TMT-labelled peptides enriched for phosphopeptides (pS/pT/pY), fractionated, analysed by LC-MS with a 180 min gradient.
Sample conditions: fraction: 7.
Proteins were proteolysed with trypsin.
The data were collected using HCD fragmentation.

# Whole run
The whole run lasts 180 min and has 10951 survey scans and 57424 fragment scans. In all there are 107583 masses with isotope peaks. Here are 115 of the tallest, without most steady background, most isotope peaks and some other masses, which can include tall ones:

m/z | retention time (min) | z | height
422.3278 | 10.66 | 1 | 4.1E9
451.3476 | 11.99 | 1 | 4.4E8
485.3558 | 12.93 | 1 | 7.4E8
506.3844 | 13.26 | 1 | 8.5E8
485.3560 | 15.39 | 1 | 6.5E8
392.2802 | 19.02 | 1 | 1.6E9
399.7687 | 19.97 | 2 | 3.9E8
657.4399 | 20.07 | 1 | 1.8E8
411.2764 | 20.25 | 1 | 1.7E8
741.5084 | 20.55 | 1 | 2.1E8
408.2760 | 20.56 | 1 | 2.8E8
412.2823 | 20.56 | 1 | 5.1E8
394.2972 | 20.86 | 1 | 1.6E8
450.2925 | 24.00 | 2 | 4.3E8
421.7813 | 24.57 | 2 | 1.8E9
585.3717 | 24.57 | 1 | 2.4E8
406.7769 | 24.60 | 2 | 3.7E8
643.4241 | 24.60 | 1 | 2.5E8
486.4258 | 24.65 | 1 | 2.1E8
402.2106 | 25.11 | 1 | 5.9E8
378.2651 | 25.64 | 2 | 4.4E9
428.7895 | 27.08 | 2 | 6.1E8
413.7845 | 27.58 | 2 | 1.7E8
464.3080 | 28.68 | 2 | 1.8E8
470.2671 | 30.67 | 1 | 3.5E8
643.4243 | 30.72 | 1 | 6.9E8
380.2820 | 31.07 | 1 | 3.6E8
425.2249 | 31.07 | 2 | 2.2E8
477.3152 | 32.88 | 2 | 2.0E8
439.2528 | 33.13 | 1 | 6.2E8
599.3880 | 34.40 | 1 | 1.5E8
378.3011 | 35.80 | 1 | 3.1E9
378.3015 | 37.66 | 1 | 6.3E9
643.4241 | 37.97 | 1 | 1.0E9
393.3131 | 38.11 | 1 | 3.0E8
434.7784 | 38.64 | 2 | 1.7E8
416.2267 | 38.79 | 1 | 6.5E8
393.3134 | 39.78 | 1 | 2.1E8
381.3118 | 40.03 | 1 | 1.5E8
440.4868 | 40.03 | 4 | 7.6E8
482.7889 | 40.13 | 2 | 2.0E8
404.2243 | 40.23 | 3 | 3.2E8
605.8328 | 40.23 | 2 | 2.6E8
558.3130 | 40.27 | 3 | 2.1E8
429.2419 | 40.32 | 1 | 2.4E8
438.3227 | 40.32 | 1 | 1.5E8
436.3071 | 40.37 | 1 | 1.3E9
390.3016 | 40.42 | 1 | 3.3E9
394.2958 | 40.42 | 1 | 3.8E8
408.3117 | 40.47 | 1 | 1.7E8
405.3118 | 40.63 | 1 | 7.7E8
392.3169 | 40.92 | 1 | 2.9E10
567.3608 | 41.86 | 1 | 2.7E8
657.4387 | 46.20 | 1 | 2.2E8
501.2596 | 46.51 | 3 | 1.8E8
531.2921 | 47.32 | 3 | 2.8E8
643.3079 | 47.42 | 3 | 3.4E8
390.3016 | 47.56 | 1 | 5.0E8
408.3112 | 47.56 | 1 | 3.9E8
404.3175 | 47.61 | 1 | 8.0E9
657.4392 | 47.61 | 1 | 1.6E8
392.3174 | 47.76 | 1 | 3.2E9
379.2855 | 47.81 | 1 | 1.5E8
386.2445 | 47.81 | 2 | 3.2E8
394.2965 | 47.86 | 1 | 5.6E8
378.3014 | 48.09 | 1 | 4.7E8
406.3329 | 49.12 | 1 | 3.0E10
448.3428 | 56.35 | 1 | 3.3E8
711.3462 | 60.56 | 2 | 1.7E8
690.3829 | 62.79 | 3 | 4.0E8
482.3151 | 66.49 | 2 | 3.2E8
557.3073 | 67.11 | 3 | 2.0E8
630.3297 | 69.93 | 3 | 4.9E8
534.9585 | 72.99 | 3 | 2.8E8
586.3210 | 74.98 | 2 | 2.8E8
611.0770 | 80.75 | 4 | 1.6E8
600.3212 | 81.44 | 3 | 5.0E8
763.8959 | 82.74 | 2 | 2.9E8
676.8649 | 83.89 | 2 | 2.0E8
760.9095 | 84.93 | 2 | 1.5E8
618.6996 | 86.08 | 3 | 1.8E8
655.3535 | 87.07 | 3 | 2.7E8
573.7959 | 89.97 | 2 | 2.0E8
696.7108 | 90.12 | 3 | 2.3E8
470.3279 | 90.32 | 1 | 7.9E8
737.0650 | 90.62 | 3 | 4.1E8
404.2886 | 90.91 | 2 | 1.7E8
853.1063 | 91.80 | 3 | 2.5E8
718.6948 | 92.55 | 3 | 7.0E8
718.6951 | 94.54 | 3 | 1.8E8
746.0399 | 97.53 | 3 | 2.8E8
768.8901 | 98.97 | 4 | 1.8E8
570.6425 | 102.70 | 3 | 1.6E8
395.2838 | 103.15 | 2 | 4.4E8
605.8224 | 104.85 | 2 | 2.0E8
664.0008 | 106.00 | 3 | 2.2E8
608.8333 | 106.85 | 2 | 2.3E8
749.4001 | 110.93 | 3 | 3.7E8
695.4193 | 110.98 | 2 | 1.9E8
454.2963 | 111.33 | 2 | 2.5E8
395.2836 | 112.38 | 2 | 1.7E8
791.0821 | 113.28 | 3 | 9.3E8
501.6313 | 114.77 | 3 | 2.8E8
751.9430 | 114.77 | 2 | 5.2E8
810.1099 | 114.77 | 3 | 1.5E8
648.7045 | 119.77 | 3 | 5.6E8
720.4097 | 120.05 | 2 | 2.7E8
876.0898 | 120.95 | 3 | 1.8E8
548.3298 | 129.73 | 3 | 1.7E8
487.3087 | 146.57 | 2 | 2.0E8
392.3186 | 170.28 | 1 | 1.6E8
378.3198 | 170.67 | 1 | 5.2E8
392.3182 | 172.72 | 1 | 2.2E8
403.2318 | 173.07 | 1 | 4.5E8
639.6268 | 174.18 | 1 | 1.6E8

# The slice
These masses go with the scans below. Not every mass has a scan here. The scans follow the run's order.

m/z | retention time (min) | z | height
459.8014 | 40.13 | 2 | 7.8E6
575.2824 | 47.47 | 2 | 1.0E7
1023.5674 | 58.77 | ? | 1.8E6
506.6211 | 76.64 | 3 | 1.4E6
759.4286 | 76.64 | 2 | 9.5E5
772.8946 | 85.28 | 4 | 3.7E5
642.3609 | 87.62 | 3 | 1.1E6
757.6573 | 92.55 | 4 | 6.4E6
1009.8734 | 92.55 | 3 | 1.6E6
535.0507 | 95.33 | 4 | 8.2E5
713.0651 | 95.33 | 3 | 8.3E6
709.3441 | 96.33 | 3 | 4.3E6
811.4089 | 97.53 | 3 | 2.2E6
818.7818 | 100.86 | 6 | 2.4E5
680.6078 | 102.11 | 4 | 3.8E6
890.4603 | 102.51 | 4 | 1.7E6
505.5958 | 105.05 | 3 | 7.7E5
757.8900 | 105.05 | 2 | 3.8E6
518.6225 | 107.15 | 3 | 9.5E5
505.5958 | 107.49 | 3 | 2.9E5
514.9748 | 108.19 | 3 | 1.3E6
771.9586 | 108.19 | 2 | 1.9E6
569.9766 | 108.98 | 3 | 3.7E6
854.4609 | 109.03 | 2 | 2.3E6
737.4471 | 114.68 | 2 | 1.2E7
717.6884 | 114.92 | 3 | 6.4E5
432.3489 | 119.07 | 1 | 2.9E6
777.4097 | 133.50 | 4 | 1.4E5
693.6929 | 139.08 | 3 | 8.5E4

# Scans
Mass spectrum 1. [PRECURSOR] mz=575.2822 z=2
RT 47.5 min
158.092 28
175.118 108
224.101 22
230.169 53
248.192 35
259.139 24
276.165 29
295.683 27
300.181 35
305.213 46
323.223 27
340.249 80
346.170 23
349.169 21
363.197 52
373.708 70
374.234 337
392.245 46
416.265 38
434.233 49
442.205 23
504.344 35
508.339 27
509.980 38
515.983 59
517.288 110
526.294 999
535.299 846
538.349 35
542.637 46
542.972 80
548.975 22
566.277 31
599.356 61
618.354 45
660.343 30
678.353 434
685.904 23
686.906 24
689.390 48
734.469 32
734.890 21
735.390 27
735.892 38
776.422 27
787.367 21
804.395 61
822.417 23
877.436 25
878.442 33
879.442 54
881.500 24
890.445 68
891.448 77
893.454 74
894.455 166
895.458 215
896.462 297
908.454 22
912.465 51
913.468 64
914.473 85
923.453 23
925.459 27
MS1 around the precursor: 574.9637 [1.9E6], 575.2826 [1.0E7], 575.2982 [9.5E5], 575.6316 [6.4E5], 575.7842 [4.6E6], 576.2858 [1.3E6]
First choice: (+304.21)-S(+79.97)PFASTR (0.99)
Fragment annotation:
* 526.294 = p-H3PO4^2
* 678.353 = y6
* 175.118 = y1
* 363.197 = y3
* 434.233 = y4
* 689.390 = b4-H3PO4
* 305.213 = whole tag
* 618.354 = b3-H3PO4
* 566.277 = p-H2O^2
* 660.343 = y6-H2O
* 276.165 = y2
* 158.092 = y1-NH3
* 776.422 = b5-H3PO4
* 259.139 = y2-NH3
* 346.170 = y3-NH3
* 787.367 = b4

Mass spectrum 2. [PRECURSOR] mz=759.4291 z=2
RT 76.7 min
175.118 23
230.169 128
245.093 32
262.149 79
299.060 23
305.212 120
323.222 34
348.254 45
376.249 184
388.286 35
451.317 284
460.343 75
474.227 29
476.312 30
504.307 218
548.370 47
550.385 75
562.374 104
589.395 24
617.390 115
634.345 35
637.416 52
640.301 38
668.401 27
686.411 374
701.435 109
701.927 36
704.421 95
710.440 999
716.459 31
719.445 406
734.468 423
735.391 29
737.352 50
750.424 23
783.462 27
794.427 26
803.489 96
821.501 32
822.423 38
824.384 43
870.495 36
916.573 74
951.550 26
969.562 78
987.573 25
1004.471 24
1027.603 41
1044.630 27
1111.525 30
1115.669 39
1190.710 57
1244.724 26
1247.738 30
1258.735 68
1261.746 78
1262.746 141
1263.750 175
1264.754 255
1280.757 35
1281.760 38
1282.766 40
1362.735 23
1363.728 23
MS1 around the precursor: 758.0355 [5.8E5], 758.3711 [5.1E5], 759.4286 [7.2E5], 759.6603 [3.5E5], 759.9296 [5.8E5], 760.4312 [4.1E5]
First choice: (+304.21)-AQLS(+79.97)PSVK(+304.21) (0.99)
Fragment annotation:
* 710.440 = p-H3PO4^2
* 734.468 = y4
* 686.411 = b4-H3PO4
* 451.317 = y1
* 504.307 = b2
* 376.249 = b1
* 305.212 = whole tag
* 617.390 = b3
* 803.489 = y5-H3PO4
* 969.562 = b7-H3PO4
* 550.385 = y2
* 916.573 = y6-H3PO4
* 637.416 = y3
* 348.254 = a1
* 870.495 = b6-H3PO4
* 716.459 = y4-H2O
* 476.312 = a2
* 783.462 = b5-H3PO4
* 1044.630 = y7-H3PO4
* 589.395 = a3
* 750.424 = p-H2O^2

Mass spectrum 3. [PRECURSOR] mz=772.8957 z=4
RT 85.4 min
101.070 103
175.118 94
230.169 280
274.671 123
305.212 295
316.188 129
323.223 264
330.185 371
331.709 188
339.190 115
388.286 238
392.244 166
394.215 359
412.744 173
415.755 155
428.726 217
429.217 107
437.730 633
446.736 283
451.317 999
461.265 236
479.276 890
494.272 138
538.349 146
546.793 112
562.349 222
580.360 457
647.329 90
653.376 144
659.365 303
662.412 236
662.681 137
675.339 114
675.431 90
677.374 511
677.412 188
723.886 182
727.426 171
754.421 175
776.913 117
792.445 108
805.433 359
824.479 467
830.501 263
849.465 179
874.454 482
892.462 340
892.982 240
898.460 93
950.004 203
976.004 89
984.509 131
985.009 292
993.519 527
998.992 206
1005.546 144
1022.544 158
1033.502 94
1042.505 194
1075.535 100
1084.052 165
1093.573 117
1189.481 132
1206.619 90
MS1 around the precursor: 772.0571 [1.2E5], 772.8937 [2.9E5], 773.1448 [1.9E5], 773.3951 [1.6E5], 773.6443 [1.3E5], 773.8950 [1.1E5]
First choice: (+304.21)-SSPTQSLSNSNEK(+304.21)ES(+79.97)PFEK(+304.21) (0.95)
Fragment annotation:
* 451.317 = y1
* 479.276 = b2
* 993.519 = y12-H3PO4^2
* 677.374 = b4
* 874.454 = b6-H2O
* 824.479 = y4
* 580.360 = y2
* 805.433 = b5
* 892.462 = b6
* 659.365 = b4-H2O
* 305.212 = whole tag
* 892.982 = y10-H3PO4^2
* 461.265 = b2-H2O
* 562.349 = y2-H2O
* 998.992 = y11^2
* 950.004 = y11-H3PO4^2
* 1042.505 = y12^2
* 849.465 = y9-H3PO4^2
* 412.744 = y4^2
* 727.426 = y3
* 392.244 = b1
* 1084.052 = b15-H3PO4^2
* 1022.544 = y6-H3PO4
* 1005.546 = b7
* 1093.573 = y14-H3PO4^2
* 776.913 = y7^2
* 792.445 = y8-H3PO4^2
* 101.070 = Q immonium
* 1033.502 = y12-H2O^2
* 898.460 = y9^2
* 1206.619 = b9

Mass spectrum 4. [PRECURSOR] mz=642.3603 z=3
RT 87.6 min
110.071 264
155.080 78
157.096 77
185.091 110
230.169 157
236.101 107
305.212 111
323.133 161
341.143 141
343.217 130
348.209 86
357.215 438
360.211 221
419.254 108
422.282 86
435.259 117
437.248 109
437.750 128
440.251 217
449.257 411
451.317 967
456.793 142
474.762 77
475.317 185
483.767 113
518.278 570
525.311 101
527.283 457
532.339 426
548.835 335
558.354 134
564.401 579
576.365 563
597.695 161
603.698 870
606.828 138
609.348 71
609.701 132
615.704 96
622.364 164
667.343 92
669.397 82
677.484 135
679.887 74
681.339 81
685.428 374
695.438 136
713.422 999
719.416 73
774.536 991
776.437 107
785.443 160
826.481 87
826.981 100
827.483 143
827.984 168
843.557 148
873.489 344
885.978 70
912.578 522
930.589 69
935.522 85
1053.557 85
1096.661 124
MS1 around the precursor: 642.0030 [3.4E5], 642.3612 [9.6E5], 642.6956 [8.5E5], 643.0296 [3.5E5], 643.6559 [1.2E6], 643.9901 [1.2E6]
First choice: (+304.21)-GLTHPSSS(+79.97)PLLK(+304.21) (0.80) / (+304.21)-GLTHPSS(+79.97)SPLLK(+304.21) (0.10) / (+304.21)-GLTHPS(+79.97)SSPLLK(+304.21) (0.10)
The site of the modification is ambiguous.
Fragment annotation (first sequence):
* 713.422 = b4
* 774.536 = y4
* 451.317 = y1
* 564.401 = y2
* 576.365 = b3
* 527.283 = b8-H3PO4^2
* 357.215 = b4^2
* 449.257 = b6^2
* 685.428 = a4
* 110.071 = H immonium
* 440.251 = b6-H2O^2
* 475.317 = b2
* 843.557 = y5-H3PO4
* 606.828 = y8^2
* 677.484 = y3
* 558.354 = b3-H2O
* 609.701 = p-H3PO4^3
* 483.767 = b7-H2O^2
* 305.212 = whole tag
* 185.091 = int(PS)
* 422.282 = y5-H3PO4^2
* 348.209 = b4-H2O^2
* 1053.557 = b8-H3PO4
* 681.339 = b10^2
* 157.096 = int(PS-CO)
* 930.589 = y6-H3PO4

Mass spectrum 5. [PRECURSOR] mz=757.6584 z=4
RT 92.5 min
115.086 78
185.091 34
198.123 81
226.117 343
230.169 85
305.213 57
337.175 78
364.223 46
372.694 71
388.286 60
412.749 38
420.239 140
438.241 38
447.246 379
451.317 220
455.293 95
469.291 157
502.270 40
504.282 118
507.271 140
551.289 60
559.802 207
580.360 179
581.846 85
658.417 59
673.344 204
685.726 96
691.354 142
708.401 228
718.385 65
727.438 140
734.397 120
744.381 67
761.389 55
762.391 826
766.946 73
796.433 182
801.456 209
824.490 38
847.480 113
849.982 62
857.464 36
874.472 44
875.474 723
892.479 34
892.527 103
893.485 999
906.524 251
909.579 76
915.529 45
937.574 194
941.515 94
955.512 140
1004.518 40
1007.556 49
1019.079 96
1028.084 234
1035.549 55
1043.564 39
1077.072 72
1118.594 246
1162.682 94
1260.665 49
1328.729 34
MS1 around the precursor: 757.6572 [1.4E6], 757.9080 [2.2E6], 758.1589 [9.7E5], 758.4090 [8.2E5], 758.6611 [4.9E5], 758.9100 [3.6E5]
First choice: (+304.21)-DSPSAIPAGK(+304.21)S(+79.97)PLPQPSEEK(+304.21) (0.99)
Fragment annotation:
* 893.485 = y5
* 762.391 = b5
* 875.474 = b6
* 447.246 = y5^2
* 226.117 = int(PQ)
* 906.524 = b13-H3PO4^2
* 1118.594 = y7
* 1028.084 = y14-H3PO4^2
* 451.317 = y1
* 801.456 = b11-H3PO4^2
* 559.802 = y7^2
* 673.344 = b4-H2O
* 796.433 = y4
* 580.360 = y2
* 691.354 = b4
* 507.271 = b2
* 420.239 = b1
* 955.512 = b13^2
* 734.397 = a5
* 847.480 = a6
* 1019.079 = b15-H3PO4^2
* 198.123 = int(PQ-CO)
* 766.946 = b10^2
* 1077.072 = y14^2
* 744.381 = b5-H2O
* 718.385 = y14^3
* 849.982 = b12-H3PO4^2
* 551.289 = y7-NH3^2
* 658.417 = int(PAGK(+304.21))
* 305.213 = whole tag
* 915.529 = y11-H3PO4^2
* 1004.518 = y6-NH3
* 502.270 = y6-H2O^2
* 1043.564 = b8
* 438.241 = y5-H2O^2
* 857.464 = b6-H2O
* 185.091 = int(SP)
* 1328.729 = y9

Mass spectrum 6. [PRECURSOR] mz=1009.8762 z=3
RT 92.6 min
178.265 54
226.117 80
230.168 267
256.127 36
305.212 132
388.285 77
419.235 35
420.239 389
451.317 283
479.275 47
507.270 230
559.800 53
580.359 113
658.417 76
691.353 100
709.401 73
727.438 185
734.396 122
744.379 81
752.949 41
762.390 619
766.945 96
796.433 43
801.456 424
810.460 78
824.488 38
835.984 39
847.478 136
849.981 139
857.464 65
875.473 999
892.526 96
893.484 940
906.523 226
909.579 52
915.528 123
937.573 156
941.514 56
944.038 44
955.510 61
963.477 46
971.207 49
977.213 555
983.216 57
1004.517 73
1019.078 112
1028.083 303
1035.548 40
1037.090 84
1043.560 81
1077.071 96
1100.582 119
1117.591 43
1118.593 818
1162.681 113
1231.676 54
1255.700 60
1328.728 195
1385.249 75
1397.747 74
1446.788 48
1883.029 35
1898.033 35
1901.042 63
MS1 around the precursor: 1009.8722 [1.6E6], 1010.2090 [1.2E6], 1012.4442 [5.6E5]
Same neutral mass as scan 5, in a different charge state and at about the same time. The peaks in common include scan 5's y1, y2, y4, y5, y7, y7^2, y9 and y14^2.
First choice: (+304.21)-DSPSAIPAGK(+304.21)S(+79.97)PLPQPSEEK(+304.21) (0.99)
Fragment annotation:
* 875.473 = b6
* 893.484 = y5
* 1118.593 = y7
* 762.390 = b5
* 977.213 = p-H3PO4^3
* 801.456 = b11-H3PO4^2
* 420.239 = b1
* 1028.083 = y14-H3PO4^2
* 451.317 = y1
* 507.270 = b2
* 906.523 = b13-H3PO4^2
* 1328.728 = y9
* 849.981 = b12-H3PO4^2
* 847.478 = a6
* 305.212 = whole tag
* 915.528 = y11-H3PO4^2
* 734.396 = a5
* 1100.582 = b9
* 580.359 = y2
* 1019.078 = b15-H3PO4^2
* 691.353 = b4
* 1077.071 = y14^2
* 766.945 = b10^2
* 1043.560 = b8
* 744.379 = b5-H2O
* 226.117 = int(PQ)
* 658.417 = int(PAGK(+304.21))
* 1397.747 = y10-H3PO4
* 709.401 = y3
* 1004.517 = y6-NH3
* 857.464 = b6-H2O
* 955.510 = b13^2
* 1255.700 = y19-H3PO4^2
* 1231.676 = y8
* 559.800 = y7^2
* 479.275 = a2
* 944.038 = y12-H3PO4^2
* 796.433 = y4
* 256.127 = int(PSA)

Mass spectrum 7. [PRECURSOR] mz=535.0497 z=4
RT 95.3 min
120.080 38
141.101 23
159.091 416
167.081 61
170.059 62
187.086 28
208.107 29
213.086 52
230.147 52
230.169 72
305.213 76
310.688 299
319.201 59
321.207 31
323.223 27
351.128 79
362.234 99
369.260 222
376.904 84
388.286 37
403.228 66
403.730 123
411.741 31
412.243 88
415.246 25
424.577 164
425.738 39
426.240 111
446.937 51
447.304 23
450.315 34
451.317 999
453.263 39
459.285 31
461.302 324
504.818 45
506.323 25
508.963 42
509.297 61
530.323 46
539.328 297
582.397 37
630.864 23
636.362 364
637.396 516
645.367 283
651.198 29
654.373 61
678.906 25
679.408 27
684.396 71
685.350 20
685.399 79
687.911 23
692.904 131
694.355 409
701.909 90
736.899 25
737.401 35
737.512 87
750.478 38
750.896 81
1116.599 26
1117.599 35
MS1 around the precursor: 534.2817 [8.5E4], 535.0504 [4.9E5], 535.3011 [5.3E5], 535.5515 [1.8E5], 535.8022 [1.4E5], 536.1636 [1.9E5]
First choice: (+304.21)-K(+304.21)PSSS(+79.97)PDLWK(+304.21) (0.95)
Fragment annotation:
* 451.317 = y1
* 637.396 = y2
* 159.091 = W immonium
* 694.355 = b7^2
* 461.302 = b3^2
* 310.688 = y2-NH3^2
* 539.328 = b5-H3PO4^2
* 645.367 = b7-H3PO4^2
* 369.260 = b1^2
* 701.909 = b8-H3PO4^2
* 737.512 = b1
* 750.896 = b8^2
* 305.213 = whole tag
* 319.201 = y2^2
* 213.086 = int(PD)
* 504.818 = b4^2
* 750.478 = y3
* 651.198 = int(PSSS(+79.97)PD)
* 685.350 = b7-H2O^2

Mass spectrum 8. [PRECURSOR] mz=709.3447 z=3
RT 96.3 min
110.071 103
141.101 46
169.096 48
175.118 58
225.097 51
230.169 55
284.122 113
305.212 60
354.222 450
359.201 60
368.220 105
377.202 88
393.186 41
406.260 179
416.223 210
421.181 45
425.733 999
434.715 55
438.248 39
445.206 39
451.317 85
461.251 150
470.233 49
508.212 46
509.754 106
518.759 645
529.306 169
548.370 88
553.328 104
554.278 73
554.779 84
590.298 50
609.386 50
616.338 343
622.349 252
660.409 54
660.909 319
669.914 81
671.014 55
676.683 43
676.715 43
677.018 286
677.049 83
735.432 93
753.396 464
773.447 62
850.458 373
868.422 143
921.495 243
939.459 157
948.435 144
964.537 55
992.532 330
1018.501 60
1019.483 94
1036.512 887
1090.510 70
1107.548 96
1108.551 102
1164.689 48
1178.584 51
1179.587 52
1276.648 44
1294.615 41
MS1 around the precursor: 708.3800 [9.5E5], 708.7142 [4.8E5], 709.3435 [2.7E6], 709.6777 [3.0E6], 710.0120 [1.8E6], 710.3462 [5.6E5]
First choice: (+304.21)-TFS(+79.97)LDAAPADHSLGPSR (0.98)
Fragment annotation:
* 1036.512 = y10
* 518.759 = y10^2
* 753.396 = y7
* 850.458 = b5-H3PO4
* 616.338 = y6
* 992.532 = b7-H3PO4
* 622.349 = b3-H3PO4
* 921.495 = b6-H3PO4
* 416.223 = y4
* 406.260 = b1
* 529.306 = y5
* 939.459 = y9
* 948.435 = b5
* 868.422 = y8
* 284.122 = int(PAD)
* 509.754 = y10-H2O^2
* 553.328 = b2
* 110.071 = H immonium
* 1108.551 = y11 isotope
* 1107.548 = y11
* 735.432 = b4-H3PO4
* 377.202 = y7^2
* 554.779 = y11^2 isotope
* 554.278 = y11^2
* 1090.510 = b7
* 305.212 = whole tag
* 359.201 = y3
* 1018.501 = y10-H2O
* 175.118 = y1
* 434.715 = y8^2
* 1179.587 = y12 isotope
* 1178.584 = y12
* 225.097 = int(HS)
* 470.233 = y9^2
* 169.096 = int(AP)
* 508.212 = int(PADHS)
* 141.101 = int(AP-CO)
* 421.181 = int(PADH)
* 676.683 = p-H3PO4^3

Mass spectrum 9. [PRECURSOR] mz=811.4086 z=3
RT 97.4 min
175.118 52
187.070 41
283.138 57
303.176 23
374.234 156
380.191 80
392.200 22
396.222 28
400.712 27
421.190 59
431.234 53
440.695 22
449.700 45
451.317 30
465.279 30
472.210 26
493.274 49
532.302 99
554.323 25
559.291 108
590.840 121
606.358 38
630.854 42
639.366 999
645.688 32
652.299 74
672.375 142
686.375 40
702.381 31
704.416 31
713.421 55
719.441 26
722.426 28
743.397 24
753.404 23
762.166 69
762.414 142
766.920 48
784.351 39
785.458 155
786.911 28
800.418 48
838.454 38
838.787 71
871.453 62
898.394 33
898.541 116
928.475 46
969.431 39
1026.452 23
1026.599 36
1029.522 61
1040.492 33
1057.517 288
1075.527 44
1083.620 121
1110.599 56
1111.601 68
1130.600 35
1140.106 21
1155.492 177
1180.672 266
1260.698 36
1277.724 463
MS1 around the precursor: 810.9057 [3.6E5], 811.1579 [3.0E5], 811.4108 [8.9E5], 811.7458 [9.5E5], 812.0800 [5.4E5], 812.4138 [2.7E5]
First choice: (+304.21)-S(+79.97)PTNGGAGEPPGQLLLQQQR (0.99)
Fragment annotation:
* 639.366 = y11^2
* 1277.724 = y11
* 1057.517 = b9-H3PO4
* 1180.672 = y10
* 1155.492 = b9
* 785.458 = y6
* 672.375 = y5
* 590.840 = y10^2
* 1083.620 = y9
* 898.541 = y7
* 559.291 = y4
* 380.191 = int(PPGQ)
* 652.299 = b3-H2O
* 871.453 = b7-H3PO4
* 283.138 = int(PGQ)
* 431.234 = y3
* 175.118 = y1
* 493.274 = int(PPGQL)
* 800.418 = b6-H3PO4
* 928.475 = b8-H3PO4
* 630.854 = y11-NH3^2
* 187.070 = int(GE)
* 686.375 = b4-H3PO4
* 969.431 = b7
* 784.351 = b4
* 606.358 = int(PPGQLL)
* 1260.698 = y11-NH3
* 1026.599 = y8
* 898.394 = b6
* 396.222 = int(PGQL)
* 472.210 = b1
* 743.397 = b5-H3PO4
* 303.176 = y2
* 1026.452 = b8

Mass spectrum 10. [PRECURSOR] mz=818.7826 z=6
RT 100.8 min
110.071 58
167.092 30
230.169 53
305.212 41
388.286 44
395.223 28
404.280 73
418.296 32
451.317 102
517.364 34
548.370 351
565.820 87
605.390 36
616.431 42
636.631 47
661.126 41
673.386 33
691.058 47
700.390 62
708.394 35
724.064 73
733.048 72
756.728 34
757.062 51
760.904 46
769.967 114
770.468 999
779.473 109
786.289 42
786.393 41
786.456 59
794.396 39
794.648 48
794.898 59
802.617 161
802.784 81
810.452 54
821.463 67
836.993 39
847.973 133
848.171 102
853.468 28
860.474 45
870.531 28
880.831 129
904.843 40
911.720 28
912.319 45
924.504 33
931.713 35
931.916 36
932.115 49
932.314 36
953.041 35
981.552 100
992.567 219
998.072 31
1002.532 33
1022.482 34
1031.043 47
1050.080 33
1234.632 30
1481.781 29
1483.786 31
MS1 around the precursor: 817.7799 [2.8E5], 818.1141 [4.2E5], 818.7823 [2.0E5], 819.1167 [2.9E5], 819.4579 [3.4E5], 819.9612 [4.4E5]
First choice: (+304.21)-LNQEALQTGRPLS(+79.97)PIGHAPGPSVK(+304.21)PTSPSK(+304.21)PGS(+79.97)PK(+304.21) (0.55) / (+304.21)-LNQEALQTGRPLS(+79.97)PIGHAPGPSVK(+304.21)PTS(+79.97)PSK(+304.21)PGSPK(+304.21) (0.20) / (+304.21)-LNQEALQTGRPLS(+79.97)PIGHAPGPSVK(+304.21)PTSPS(+79.97)K(+304.21)PGSPK(+304.21) (0.05) / none of these (0.20)
The site of the modification is ambiguous.
Fragment annotation (first sequence):
* 548.370 = y2
* 847.973 = b13-H3PO4^2
* 880.831 = y17^3
* 451.317 = y1
* 981.552 = b16-H3PO4^2
* 733.048 = b17^3
* 110.071 = H immonium
* 757.062 = b18^3 isotope
* 860.474 = b5
* 305.212 = whole tag
* 836.993 = y11-H3PO4^2
* 953.041 = b15-H3PO4^2
* 708.394 = b10^2
* 756.728 = b18^3
* 1050.080 = b17-H3PO4^2
* 418.296 = b1
* 870.531 = int(PGPSVK(+304.21))

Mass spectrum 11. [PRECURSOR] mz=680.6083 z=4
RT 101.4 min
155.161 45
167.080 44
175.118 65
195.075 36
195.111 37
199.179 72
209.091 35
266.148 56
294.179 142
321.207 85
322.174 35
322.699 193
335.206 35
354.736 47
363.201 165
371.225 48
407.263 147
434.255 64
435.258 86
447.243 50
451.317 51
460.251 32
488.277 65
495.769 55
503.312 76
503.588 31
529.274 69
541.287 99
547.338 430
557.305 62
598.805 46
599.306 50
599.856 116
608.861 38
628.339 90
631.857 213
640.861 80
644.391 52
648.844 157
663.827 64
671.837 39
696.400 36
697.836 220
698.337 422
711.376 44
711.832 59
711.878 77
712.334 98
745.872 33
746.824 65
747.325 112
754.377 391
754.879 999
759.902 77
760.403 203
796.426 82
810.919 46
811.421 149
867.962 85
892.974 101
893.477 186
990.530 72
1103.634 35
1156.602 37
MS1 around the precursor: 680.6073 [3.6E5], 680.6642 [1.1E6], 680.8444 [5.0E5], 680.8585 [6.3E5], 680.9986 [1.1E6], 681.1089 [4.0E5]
First choice: (+304.21)-ELPPPPPAPPPAPS(+79.97)PPPAPATPSR (0.90)
Fragment annotation:
* 547.338 = b2
* 893.477 = y9
* 363.201 = int(PPPA)
* 712.334 = y14^2 isotope
* 628.339 = y6
* 796.426 = y8
* 759.902 = y16-H3PO4^2
* 990.530 = y10
* 175.118 = y1
* 434.255 = b1
* 557.305 = int(PPPPPA)
* 711.832 = y14^2
* 266.148 = y5^2
* 495.769 = y10^2
* 644.391 = b3
* 447.243 = y9^2
* 711.376 = y15-H3PO4^2
* 1156.602 = y12-H3PO4
* 1103.634 = b8
* 460.251 = y4

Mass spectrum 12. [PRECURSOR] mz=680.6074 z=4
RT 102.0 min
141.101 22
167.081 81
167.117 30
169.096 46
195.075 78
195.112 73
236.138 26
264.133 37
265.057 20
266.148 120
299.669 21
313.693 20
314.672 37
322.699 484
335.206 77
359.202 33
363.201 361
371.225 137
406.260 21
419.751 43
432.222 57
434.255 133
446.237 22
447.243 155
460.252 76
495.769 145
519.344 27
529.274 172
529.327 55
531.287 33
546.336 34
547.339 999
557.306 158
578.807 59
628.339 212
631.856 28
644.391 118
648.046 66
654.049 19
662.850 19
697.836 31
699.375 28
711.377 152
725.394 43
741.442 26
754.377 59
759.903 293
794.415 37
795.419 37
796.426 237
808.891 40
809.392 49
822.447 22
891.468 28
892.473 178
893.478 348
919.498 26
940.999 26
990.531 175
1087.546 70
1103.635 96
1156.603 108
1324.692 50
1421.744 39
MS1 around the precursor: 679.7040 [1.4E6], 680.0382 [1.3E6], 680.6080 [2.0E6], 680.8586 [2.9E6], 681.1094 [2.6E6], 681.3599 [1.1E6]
Same precursor as scan 11. Shared peaks include scan 11's y4, y5^2, y6, y8, y9, y9^2, y10 and y10^2.
First choice: (+304.21)-ELPPPPPAPPPAPS(+79.97)PPPAPATPSR (0.98)
Fragment annotation:
* 547.339 = b2
* 363.201 = int(PPPA)
* 893.478 = y9
* 759.903 = y16-H3PO4^2
* 796.426 = y8
* 628.339 = y6
* 892.473 = y19-H3PO4^2
* 990.531 = y10
* 557.306 = int(PPPPPA)
* 447.243 = y9^2
* 711.377 = y15-H3PO4^2
* 495.769 = y10^2
* 434.255 = b1
* 266.148 = y5^2
* 644.391 = b3
* 1156.603 = y12-H3PO4
* 1103.635 = b8
* 460.252 = y4
* 195.112 = int(PP)
* 578.807 = y12-H3PO4^2
* 529.327 = b2-H2O
* 1324.692 = y14-H3PO4
* 809.392 = y16^2 isotope
* 169.096 = int(PA)
* 808.891 = y16^2
* 1421.744 = y15-H3PO4
* 795.419 = y17-H3PO4^2
* 314.672 = y6^2
* 359.202 = y3
* 531.287 = y5
* 167.117 = int(PP-CO)
* 699.375 = y7
* 519.344 = a2
* 741.442 = b4
* 940.999 = y20-H3PO4^2
* 141.101 = int(PA-CO)
* 406.260 = a1
* 265.057 = int(PS(+79.97))
* 662.850 = y14-H3PO4^2

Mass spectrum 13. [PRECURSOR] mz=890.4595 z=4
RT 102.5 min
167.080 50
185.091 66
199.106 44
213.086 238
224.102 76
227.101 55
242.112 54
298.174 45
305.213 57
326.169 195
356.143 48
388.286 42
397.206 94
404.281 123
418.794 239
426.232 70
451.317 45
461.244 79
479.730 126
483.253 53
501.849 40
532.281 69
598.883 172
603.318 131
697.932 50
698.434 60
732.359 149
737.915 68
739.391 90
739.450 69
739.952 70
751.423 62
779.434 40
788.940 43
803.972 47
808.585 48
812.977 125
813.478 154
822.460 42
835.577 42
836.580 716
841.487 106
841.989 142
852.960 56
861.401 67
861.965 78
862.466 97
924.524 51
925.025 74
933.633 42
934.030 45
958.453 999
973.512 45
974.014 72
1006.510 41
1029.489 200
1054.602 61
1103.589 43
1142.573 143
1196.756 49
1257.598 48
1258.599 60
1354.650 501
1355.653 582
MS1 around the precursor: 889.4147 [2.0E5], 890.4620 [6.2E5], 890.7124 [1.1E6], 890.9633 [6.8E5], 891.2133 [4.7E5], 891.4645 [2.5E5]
First choice: (+304.21)-VK(+304.21)PPPS(+79.97)PTTEGPSLQPDLAPEEAAGTQR (0.98)
Fragment annotation:
* 958.453 = y9
* 836.580 = b2
* 1355.653 = y13 isotope
* 1354.650 = y13
* 418.794 = b2^2
* 213.086 = int(PD)
* 1029.489 = y10
* 326.169 = int(PDL)
* 598.883 = b6-H3PO4^2
* 813.478 = b10-H3PO4^2 isotope
* 732.359 = y7
* 1142.573 = y11
* 841.989 = b11-H3PO4^2 isotope
* 603.318 = y6
* 479.730 = y9^2
* 812.977 = b10-H3PO4^2
* 404.281 = b1
* 841.487 = b11-H3PO4^2
* 862.466 = b10^2 isotope
* 397.206 = int(PDLA)
* 461.244 = y4
* 861.965 = b10^2
* 224.102 = int(GPS-H2O)
* 974.014 = b13-H2O^2 isotope
* 426.232 = int(PSLQ)
* 532.281 = y5
* 737.915 = b8-H2O^2
* 861.401 = y8
* 185.091 = int(PS)
* 698.434 = b8-H3PO4^2 isotope
* 1258.599 = y12 isotope
* 305.213 = whole tag
* 852.960 = b10-H2O^2
* 227.101 = int(PE)
* 242.112 = int(GPS)
* 697.932 = b8-H3PO4^2
* 167.080 = int(PS-H2O)
* 1196.756 = b6-H3PO4
* 808.585 = a2
* 356.143 = int(PEE)
* 1257.598 = y12
* 973.512 = b13-H2O^2
* 298.174 = int(PSL)
* 199.106 = int(PT)
* 933.633 = b3

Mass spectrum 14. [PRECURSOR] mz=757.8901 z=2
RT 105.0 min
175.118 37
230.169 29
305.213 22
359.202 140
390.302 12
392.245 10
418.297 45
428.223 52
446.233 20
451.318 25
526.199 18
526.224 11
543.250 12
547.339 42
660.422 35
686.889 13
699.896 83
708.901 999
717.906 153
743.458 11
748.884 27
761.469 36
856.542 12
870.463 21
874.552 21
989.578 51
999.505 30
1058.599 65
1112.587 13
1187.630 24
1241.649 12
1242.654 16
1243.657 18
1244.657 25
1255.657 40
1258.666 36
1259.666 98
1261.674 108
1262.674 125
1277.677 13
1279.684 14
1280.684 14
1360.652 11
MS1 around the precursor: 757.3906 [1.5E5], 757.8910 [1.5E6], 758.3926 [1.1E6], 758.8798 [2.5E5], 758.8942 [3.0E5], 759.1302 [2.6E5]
First choice: (+304.21)-LELTIDS(+79.97)PSR (0.99)
Fragment annotation:
* 708.901 = p-H3PO4^2
* 359.202 = y3
* 1058.599 = b7-H3PO4
* 428.223 = y4-H3PO4
* 989.578 = b6
* 418.297 = b1
* 547.339 = b2
* 175.118 = y1
* 761.469 = b4
* 660.422 = b3
* 999.505 = y9-H3PO4
* 748.884 = p-H2O^2
* 305.213 = whole tag
* 874.552 = b5
* 870.463 = y8-H3PO4
* 526.199 = y4
* 390.302 = a1
* 856.542 = b5-H2O
* 543.250 = y5-H3PO4
* 743.458 = b4-H2O

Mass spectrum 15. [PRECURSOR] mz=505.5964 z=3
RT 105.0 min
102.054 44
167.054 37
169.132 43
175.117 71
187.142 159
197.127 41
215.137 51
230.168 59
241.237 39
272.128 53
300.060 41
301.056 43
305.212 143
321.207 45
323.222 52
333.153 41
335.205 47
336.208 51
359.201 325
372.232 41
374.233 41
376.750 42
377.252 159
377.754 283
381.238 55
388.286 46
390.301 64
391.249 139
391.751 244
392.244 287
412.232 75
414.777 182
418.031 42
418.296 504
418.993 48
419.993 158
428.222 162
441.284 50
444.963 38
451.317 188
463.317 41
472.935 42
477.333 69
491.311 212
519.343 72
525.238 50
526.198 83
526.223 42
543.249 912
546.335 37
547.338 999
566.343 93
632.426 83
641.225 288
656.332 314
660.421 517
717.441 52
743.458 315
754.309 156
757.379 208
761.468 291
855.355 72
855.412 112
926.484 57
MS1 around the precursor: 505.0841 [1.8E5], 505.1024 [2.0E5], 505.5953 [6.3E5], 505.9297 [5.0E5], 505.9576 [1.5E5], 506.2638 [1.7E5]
Same neutral mass as scan 14, in a different charge state and at about the same time. Recurring here: that scan's b1, b2, b3, b4, y1, y3 and y4.
First choice: (+304.21)-LELTIDS(+79.97)PSR (0.98)
Fragment annotation:
* 547.338 = b2
* 543.249 = y5-H3PO4
* 660.421 = b3
* 418.296 = b1
* 359.201 = y3
* 743.458 = b4-H2O
* 656.332 = y6-H3PO4
* 761.468 = b4
* 641.225 = y5
* 757.379 = y7-H3PO4
* 428.222 = y4-H3PO4
* 187.142 = int(LT-CO)
* 754.309 = y6
* 305.212 = whole tag
* 632.426 = a3
* 526.198 = y4
* 519.343 = a2
* 855.355 = y7
* 175.117 = y1
* 390.301 = a1
* 272.128 = y5-H3PO4^2
* 215.137 = int(LT)
* 102.054 = E immonium
* 472.935 = p-H3PO4^3
* 197.127 = int(LT-H2O)

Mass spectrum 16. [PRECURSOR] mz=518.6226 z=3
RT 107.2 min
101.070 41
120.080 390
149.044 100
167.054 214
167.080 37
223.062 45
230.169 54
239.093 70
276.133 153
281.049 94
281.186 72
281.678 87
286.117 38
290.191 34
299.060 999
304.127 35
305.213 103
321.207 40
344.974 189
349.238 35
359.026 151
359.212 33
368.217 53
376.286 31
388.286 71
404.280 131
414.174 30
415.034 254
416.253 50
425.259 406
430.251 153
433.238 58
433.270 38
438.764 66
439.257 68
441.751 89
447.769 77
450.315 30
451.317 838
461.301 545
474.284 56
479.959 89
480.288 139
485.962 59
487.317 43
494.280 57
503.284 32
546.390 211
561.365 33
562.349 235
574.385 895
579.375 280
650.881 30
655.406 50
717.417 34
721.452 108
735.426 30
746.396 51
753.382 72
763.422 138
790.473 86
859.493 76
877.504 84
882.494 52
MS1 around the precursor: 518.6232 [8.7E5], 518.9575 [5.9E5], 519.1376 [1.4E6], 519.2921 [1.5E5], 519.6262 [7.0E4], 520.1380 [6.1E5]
First choice: (+304.21)-VGLFS(+79.97)SQK(+304.21) (0.55) / (+304.21)-VGLFSS(+79.97)QK(+304.21) (0.40)
The site of the modification is ambiguous.
Fragment annotation (first sequence):
* 574.385 = b3
* 451.317 = y1
* 461.301 = b2
* 120.080 = F immonium
* 579.375 = y2
* 562.349 = y2-NH3
* 546.390 = a3
* 404.280 = b1
* 721.452 = b4
* 305.213 = whole tag
* 441.751 = y5-H3PO4^2
* 281.678 = y2-NH3^2
* 790.473 = b5-H3PO4
* 877.504 = b6-H3PO4
* 485.962 = p-H3PO4^3
* 368.217 = y4-H3PO4^2
* 882.494 = y5-H3PO4
* 101.070 = Q immonium
* 290.191 = y2^2
* 561.365 = y2-H2O
* 376.286 = a1
* 735.426 = y4-H3PO4

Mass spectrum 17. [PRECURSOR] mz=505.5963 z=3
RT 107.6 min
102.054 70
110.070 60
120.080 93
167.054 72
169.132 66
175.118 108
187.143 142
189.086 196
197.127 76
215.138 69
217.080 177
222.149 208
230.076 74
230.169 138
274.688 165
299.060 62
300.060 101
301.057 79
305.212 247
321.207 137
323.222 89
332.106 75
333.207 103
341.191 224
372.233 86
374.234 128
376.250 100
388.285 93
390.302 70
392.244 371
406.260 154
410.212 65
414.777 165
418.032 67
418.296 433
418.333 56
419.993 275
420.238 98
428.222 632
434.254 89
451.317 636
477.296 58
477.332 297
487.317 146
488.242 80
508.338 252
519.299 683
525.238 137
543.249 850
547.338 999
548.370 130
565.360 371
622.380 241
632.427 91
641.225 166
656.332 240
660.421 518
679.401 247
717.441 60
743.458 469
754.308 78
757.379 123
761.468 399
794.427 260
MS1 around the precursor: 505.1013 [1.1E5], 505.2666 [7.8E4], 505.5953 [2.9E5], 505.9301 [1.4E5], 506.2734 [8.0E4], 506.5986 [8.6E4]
Same precursor as scan 15, but 3 min later. A modification may sit on another residue here, which would move the fragments between the two sites. Shared peaks include that scan's b1, b2, b3, b4, y1, y5 and y6.
First choice: (+304.21)-LELTIDSPS(+79.97)R (0.70) / (+304.21)-LELTIDS(+79.97)PSR (0.25)
The site of the modification is ambiguous.
Fragment annotation (first sequence):
* 547.338 = b2
* 543.249 = y5-H3PO4
* 428.222 = y4-H3PO4
* 660.421 = b3
* 743.458 = b4-H2O
* 418.296 = b1
* 761.468 = b4
* 305.212 = whole tag
* 656.332 = y6-H3PO4
* 341.191 = y3-H3PO4
* 641.225 = y5
* 187.143 = int(LT-CO)
* 757.379 = y7-H3PO4
* 175.118 = y1
* 632.427 = a3
* 754.308 = y6
* 197.127 = int(LT-H2O)
* 102.054 = E immonium
* 390.302 = a1
* 215.138 = int(LT)

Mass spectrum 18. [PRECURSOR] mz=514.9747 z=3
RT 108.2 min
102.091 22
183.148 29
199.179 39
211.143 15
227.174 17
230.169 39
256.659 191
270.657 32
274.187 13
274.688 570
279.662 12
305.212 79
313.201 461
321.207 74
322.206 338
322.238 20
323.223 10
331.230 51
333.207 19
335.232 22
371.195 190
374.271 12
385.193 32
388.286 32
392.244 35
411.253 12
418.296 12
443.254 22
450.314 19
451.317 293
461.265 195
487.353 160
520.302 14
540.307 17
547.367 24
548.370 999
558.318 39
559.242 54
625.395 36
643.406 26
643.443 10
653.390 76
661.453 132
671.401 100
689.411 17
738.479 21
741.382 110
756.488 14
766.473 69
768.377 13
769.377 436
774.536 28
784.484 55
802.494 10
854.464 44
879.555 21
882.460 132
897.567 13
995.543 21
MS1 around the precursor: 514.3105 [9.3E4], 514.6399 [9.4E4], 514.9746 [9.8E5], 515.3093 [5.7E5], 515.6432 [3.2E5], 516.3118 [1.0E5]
First choice: (+304.21)-SS(+79.97)PIILPK(+304.21) (0.99)
Fragment annotation:
* 548.370 = y2
* 274.688 = y2^2
* 769.377 = b4
* 451.317 = y1
* 461.265 = b2-H3PO4
* 661.453 = y3
* 882.460 = b5
* 741.382 = a4
* 671.401 = b4-H3PO4
* 305.212 = whole tag
* 784.484 = b5-H3PO4
* 559.242 = b2
* 331.230 = y3^2
* 854.464 = a5
* 199.179 = int(II-CO)
* 558.318 = b3-H3PO4
* 392.244 = b1
* 183.148 = int(PI-CO)
* 774.536 = y4
* 995.543 = b6
* 227.174 = int(II)
* 211.143 = int(PI)
* 897.567 = b6-H3PO4
* 643.443 = y3-H2O

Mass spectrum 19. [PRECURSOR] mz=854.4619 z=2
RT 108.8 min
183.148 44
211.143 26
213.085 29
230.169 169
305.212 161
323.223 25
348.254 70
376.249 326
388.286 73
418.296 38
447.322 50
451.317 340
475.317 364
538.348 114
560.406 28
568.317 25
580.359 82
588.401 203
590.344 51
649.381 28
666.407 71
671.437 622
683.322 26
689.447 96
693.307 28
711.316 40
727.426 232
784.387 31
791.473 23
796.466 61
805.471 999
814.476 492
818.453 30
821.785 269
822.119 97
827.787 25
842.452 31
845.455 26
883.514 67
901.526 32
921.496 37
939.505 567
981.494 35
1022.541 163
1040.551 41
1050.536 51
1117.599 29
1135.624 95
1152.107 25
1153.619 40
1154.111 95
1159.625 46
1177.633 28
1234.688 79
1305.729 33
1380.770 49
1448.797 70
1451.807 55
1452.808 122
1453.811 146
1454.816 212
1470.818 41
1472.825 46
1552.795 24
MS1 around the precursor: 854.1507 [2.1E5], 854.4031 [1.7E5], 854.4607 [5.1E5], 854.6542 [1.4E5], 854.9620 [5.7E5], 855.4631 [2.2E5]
First choice: (+304.21)-AVIT(+79.97)PDFEK(+304.21) (0.99)
Fragment annotation:
* 805.471 = p-H3PO4^2
* 671.437 = b4-H3PO4
* 939.505 = y5
* 475.317 = b2
* 451.317 = y1
* 376.249 = b1
* 727.426 = y3
* 588.401 = b3
* 1022.541 = y6-H3PO4
* 305.212 = whole tag
* 1135.624 = y7-H3PO4
* 580.359 = y2
* 1234.688 = y8-H3PO4
* 348.254 = a1
* 883.514 = b6-H3PO4
* 447.322 = a2
* 1159.625 = b8-H3PO4
* 921.496 = y5-H2O
* 981.494 = b6
* 842.452 = y4
* 213.085 = int(PD)
* 560.406 = a3
* 845.455 = p-H2O^2
* 568.317 = y7-H3PO4^2

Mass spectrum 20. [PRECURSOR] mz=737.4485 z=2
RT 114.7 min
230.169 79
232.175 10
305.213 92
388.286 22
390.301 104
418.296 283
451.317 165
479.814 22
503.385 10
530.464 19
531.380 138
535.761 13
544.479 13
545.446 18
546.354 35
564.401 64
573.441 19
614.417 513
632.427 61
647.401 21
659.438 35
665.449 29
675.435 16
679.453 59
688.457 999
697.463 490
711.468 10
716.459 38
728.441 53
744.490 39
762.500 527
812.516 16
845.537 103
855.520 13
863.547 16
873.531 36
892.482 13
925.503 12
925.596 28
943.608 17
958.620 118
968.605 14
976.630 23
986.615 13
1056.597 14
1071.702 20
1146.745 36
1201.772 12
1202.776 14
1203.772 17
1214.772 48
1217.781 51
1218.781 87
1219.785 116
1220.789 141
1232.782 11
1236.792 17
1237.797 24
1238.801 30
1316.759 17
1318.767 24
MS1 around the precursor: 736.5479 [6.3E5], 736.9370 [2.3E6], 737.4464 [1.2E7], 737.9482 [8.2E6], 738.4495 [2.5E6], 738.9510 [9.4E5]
First choice: (+304.21)-ILT(+79.97)PTLK(+304.21) (0.50) / (+304.21)-LLT(+79.97)PTLK(+304.21) (0.50)
The I/L forms fit the peaks equally well.
Fragment annotation (first sequence):
* 688.457 = p-H3PO4^2
* 762.500 = y4
* 614.417 = b3-H3PO4
* 418.296 = b1
* 451.317 = y1
* 531.380 = b2
* 958.620 = y6-H3PO4
* 390.301 = a1
* 845.537 = y5-H3PO4
* 305.213 = whole tag
* 564.401 = y2
* 728.441 = p-H2O^2
* 744.490 = y4-H2O
* 665.449 = y3
* 925.596 = b6-H3PO4
* 479.814 = y6-H3PO4^2
* 812.516 = b5-H3PO4
* 1056.597 = y6
* 892.482 = b5-H2O
* 925.503 = y5-H2O
* 503.385 = a2
* 711.468 = b4-H3PO4

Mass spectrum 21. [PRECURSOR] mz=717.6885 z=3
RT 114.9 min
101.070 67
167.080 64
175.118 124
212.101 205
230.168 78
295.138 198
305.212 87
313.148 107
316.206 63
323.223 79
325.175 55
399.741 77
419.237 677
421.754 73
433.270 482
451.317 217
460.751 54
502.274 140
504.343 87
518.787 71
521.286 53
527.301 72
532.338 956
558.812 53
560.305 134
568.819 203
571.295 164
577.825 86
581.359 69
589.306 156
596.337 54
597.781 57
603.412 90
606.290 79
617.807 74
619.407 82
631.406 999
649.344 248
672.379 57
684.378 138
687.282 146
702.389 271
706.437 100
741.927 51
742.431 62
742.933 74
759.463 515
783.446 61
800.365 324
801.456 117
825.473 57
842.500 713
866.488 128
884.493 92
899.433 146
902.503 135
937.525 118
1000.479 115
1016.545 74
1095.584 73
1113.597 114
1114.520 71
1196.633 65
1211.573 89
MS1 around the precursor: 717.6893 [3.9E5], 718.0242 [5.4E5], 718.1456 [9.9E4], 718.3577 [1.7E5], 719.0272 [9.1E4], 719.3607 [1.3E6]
First choice: (+304.21)-QVVQT(+79.97)PNTVLST(+79.97)PFR (0.98)
Fragment annotation:
* 631.406 = b3
* 532.338 = b2
* 842.500 = b5-H3PO4
* 419.237 = y3
* 759.463 = b4
* 433.270 = b1
* 800.365 = y6
* 702.389 = y6-H3PO4
* 212.101 = int(PN)
* 295.138 = int(PNT-H2O)
* 589.306 = y5-H3PO4
* 899.433 = y7
* 687.282 = y5
* 502.274 = y4-H3PO4
* 902.503 = y8-H3PO4
* 175.118 = y1
* 801.456 = y7-H3PO4
* 1000.479 = y8
* 1113.597 = y10-H3PO4
* 313.148 = int(PNT)
* 603.412 = a3
* 1211.573 = y10
* 305.212 = whole tag
* 504.343 = a2
* 606.290 = y10^2
* 1016.545 = y9-H3PO4
* 1114.520 = y9
* 101.070 = Q immonium
* 742.431 = b4-NH3
* 597.781 = y10-NH3^2

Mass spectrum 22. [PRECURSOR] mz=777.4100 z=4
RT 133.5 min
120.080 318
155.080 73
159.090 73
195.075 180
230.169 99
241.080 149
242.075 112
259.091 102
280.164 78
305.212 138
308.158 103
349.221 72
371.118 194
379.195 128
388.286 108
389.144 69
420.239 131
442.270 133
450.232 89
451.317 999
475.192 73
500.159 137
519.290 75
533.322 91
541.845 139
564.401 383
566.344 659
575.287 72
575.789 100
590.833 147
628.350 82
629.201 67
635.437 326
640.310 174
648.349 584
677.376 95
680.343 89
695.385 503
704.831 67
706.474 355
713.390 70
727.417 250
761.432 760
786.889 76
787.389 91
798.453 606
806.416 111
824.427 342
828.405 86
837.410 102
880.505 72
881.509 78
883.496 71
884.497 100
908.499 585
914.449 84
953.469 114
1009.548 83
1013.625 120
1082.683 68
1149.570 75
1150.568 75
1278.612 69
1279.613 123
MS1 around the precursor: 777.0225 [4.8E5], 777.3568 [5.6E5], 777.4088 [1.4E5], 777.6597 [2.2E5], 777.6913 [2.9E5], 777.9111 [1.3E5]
First choice: (+304.21)-HWVAPGGPYSSETPGVPS(+79.97)PIAALK(+304.21) (0.99)
Fragment annotation:
* 451.317 = y1
* 798.453 = b4
* 564.401 = y2
* 706.474 = y4
* 635.437 = y3
* 727.417 = b3
* 590.833 = y8^2
* 541.845 = y8-H3PO4^2
* 305.212 = whole tag
* 442.270 = b1
* 837.410 = b13^2
* 787.389 = b12^2 isotope
* 828.405 = b13-H2O^2
* 914.449 = b15^2
* 1009.548 = b7
* 628.350 = b2
* 786.889 = b12^2
* 159.090 = W immonium
* 475.192 = int(PS(+79.97)PI)
* 1082.683 = y8-H3PO4

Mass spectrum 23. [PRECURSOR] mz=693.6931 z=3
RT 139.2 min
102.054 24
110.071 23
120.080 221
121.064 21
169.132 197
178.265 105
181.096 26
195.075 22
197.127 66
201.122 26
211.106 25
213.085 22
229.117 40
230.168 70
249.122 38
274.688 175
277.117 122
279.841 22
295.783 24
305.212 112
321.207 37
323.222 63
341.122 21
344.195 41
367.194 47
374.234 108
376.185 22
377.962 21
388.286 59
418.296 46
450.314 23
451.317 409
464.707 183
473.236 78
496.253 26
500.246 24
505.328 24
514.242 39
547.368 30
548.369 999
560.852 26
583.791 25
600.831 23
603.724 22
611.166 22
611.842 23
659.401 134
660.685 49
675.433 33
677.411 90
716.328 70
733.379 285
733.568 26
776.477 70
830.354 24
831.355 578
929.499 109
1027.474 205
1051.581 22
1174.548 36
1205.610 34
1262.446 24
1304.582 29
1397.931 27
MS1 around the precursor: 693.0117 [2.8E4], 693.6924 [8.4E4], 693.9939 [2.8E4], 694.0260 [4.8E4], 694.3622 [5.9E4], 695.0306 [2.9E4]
First choice: (+304.21)-S(+79.97)PFDPVFEVEPK(+304.21) (0.99)
Fragment annotation:
* 548.369 = y2
* 831.355 = b4
* 451.317 = y1
* 733.379 = b4-H3PO4
* 120.080 = F immonium
* 1027.474 = b6
* 169.132 = int(PV-CO)
* 274.688 = y2^2
* 659.401 = y3-H2O
* 277.117 = int(FE)
* 305.212 = whole tag
* 929.499 = b6-H3PO4
* 677.411 = y3
* 473.236 = int(PVFE)
* 716.328 = b3
* 776.477 = y4
* 197.127 = int(PV)
* 344.195 = int(PVF)
* 229.117 = int(EV)
* 249.122 = int(FE-CO)
* 1174.548 = b7
* 1205.610 = b8-H3PO4
* 201.122 = int(EV-CO)
* 211.106 = int(EV-H2O)
* 102.054 = E immonium
* 213.085 = int(DP)
* 376.185 = int(VFE)

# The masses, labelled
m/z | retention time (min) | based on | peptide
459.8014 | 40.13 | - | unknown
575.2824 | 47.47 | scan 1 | (+304.21)-S(+79.97)PFASTR
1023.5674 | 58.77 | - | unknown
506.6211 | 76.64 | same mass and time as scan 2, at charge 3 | (+304.21)-AQLS(+79.97)PSVK(+304.21)
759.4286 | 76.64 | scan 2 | (+304.21)-AQLS(+79.97)PSVK(+304.21)
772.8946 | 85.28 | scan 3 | (+304.21)-SSPTQSLSNSNEK(+304.21)ES(+79.97)PFEK(+304.21)
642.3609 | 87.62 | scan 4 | (+304.21)-GLTHPSSS(+79.97)PLLK(+304.21) (site uncertain)
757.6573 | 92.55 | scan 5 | (+304.21)-DSPSAIPAGK(+304.21)S(+79.97)PLPQPSEEK(+304.21)
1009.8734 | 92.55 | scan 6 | (+304.21)-DSPSAIPAGK(+304.21)S(+79.97)PLPQPSEEK(+304.21)
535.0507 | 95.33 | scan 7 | (+304.21)-K(+304.21)PSSS(+79.97)PDLWK(+304.21)
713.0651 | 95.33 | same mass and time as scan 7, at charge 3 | (+304.21)-K(+304.21)PSSS(+79.97)PDLWK(+304.21)
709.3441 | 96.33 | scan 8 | (+304.21)-TFS(+79.97)LDAAPADHSLGPSR
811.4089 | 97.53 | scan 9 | (+304.21)-S(+79.97)PTNGGAGEPPGQLLLQQQR
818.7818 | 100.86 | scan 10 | (+304.21)-LNQEALQTGRPLS(+79.97)PIGHAPGPSVK(+304.21)PTSPSK(+304.21)PGS(+79.97)PK(+304.21) (uncertain)
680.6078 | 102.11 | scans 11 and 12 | (+304.21)-ELPPPPPAPPPAPS(+79.97)PPPAPATPSR
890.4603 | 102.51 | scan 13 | (+304.21)-VK(+304.21)PPPS(+79.97)PTTEGPSLQPDLAPEEAAGTQR
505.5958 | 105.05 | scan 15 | (+304.21)-LELTIDS(+79.97)PSR
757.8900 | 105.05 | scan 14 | (+304.21)-LELTIDS(+79.97)PSR
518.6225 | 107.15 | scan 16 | (+304.21)-VGLFS(+79.97)SQK(+304.21) (site uncertain)
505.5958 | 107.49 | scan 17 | (+304.21)-LELTIDSPS(+79.97)R (site uncertain)
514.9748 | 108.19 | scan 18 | (+304.21)-SS(+79.97)PIILPK(+304.21)
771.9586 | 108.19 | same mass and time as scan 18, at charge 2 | (+304.21)-SS(+79.97)PIILPK(+304.21)
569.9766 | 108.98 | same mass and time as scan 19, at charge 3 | (+304.21)-AVIT(+79.97)PDFEK(+304.21)
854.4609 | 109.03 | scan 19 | (+304.21)-AVIT(+79.97)PDFEK(+304.21)
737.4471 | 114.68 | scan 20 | (+304.21)-ILT(+79.97)PTLK(+304.21) (I or L uncertain)
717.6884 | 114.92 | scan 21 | (+304.21)-QVVQT(+79.97)PNTVLST(+79.97)PFR
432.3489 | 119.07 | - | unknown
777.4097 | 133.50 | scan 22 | (+304.21)-HWVAPGGPYSSETPGVPS(+79.97)PIAALK(+304.21)
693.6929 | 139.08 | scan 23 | (+304.21)-S(+79.97)PFDPVFEVEPK(+304.21)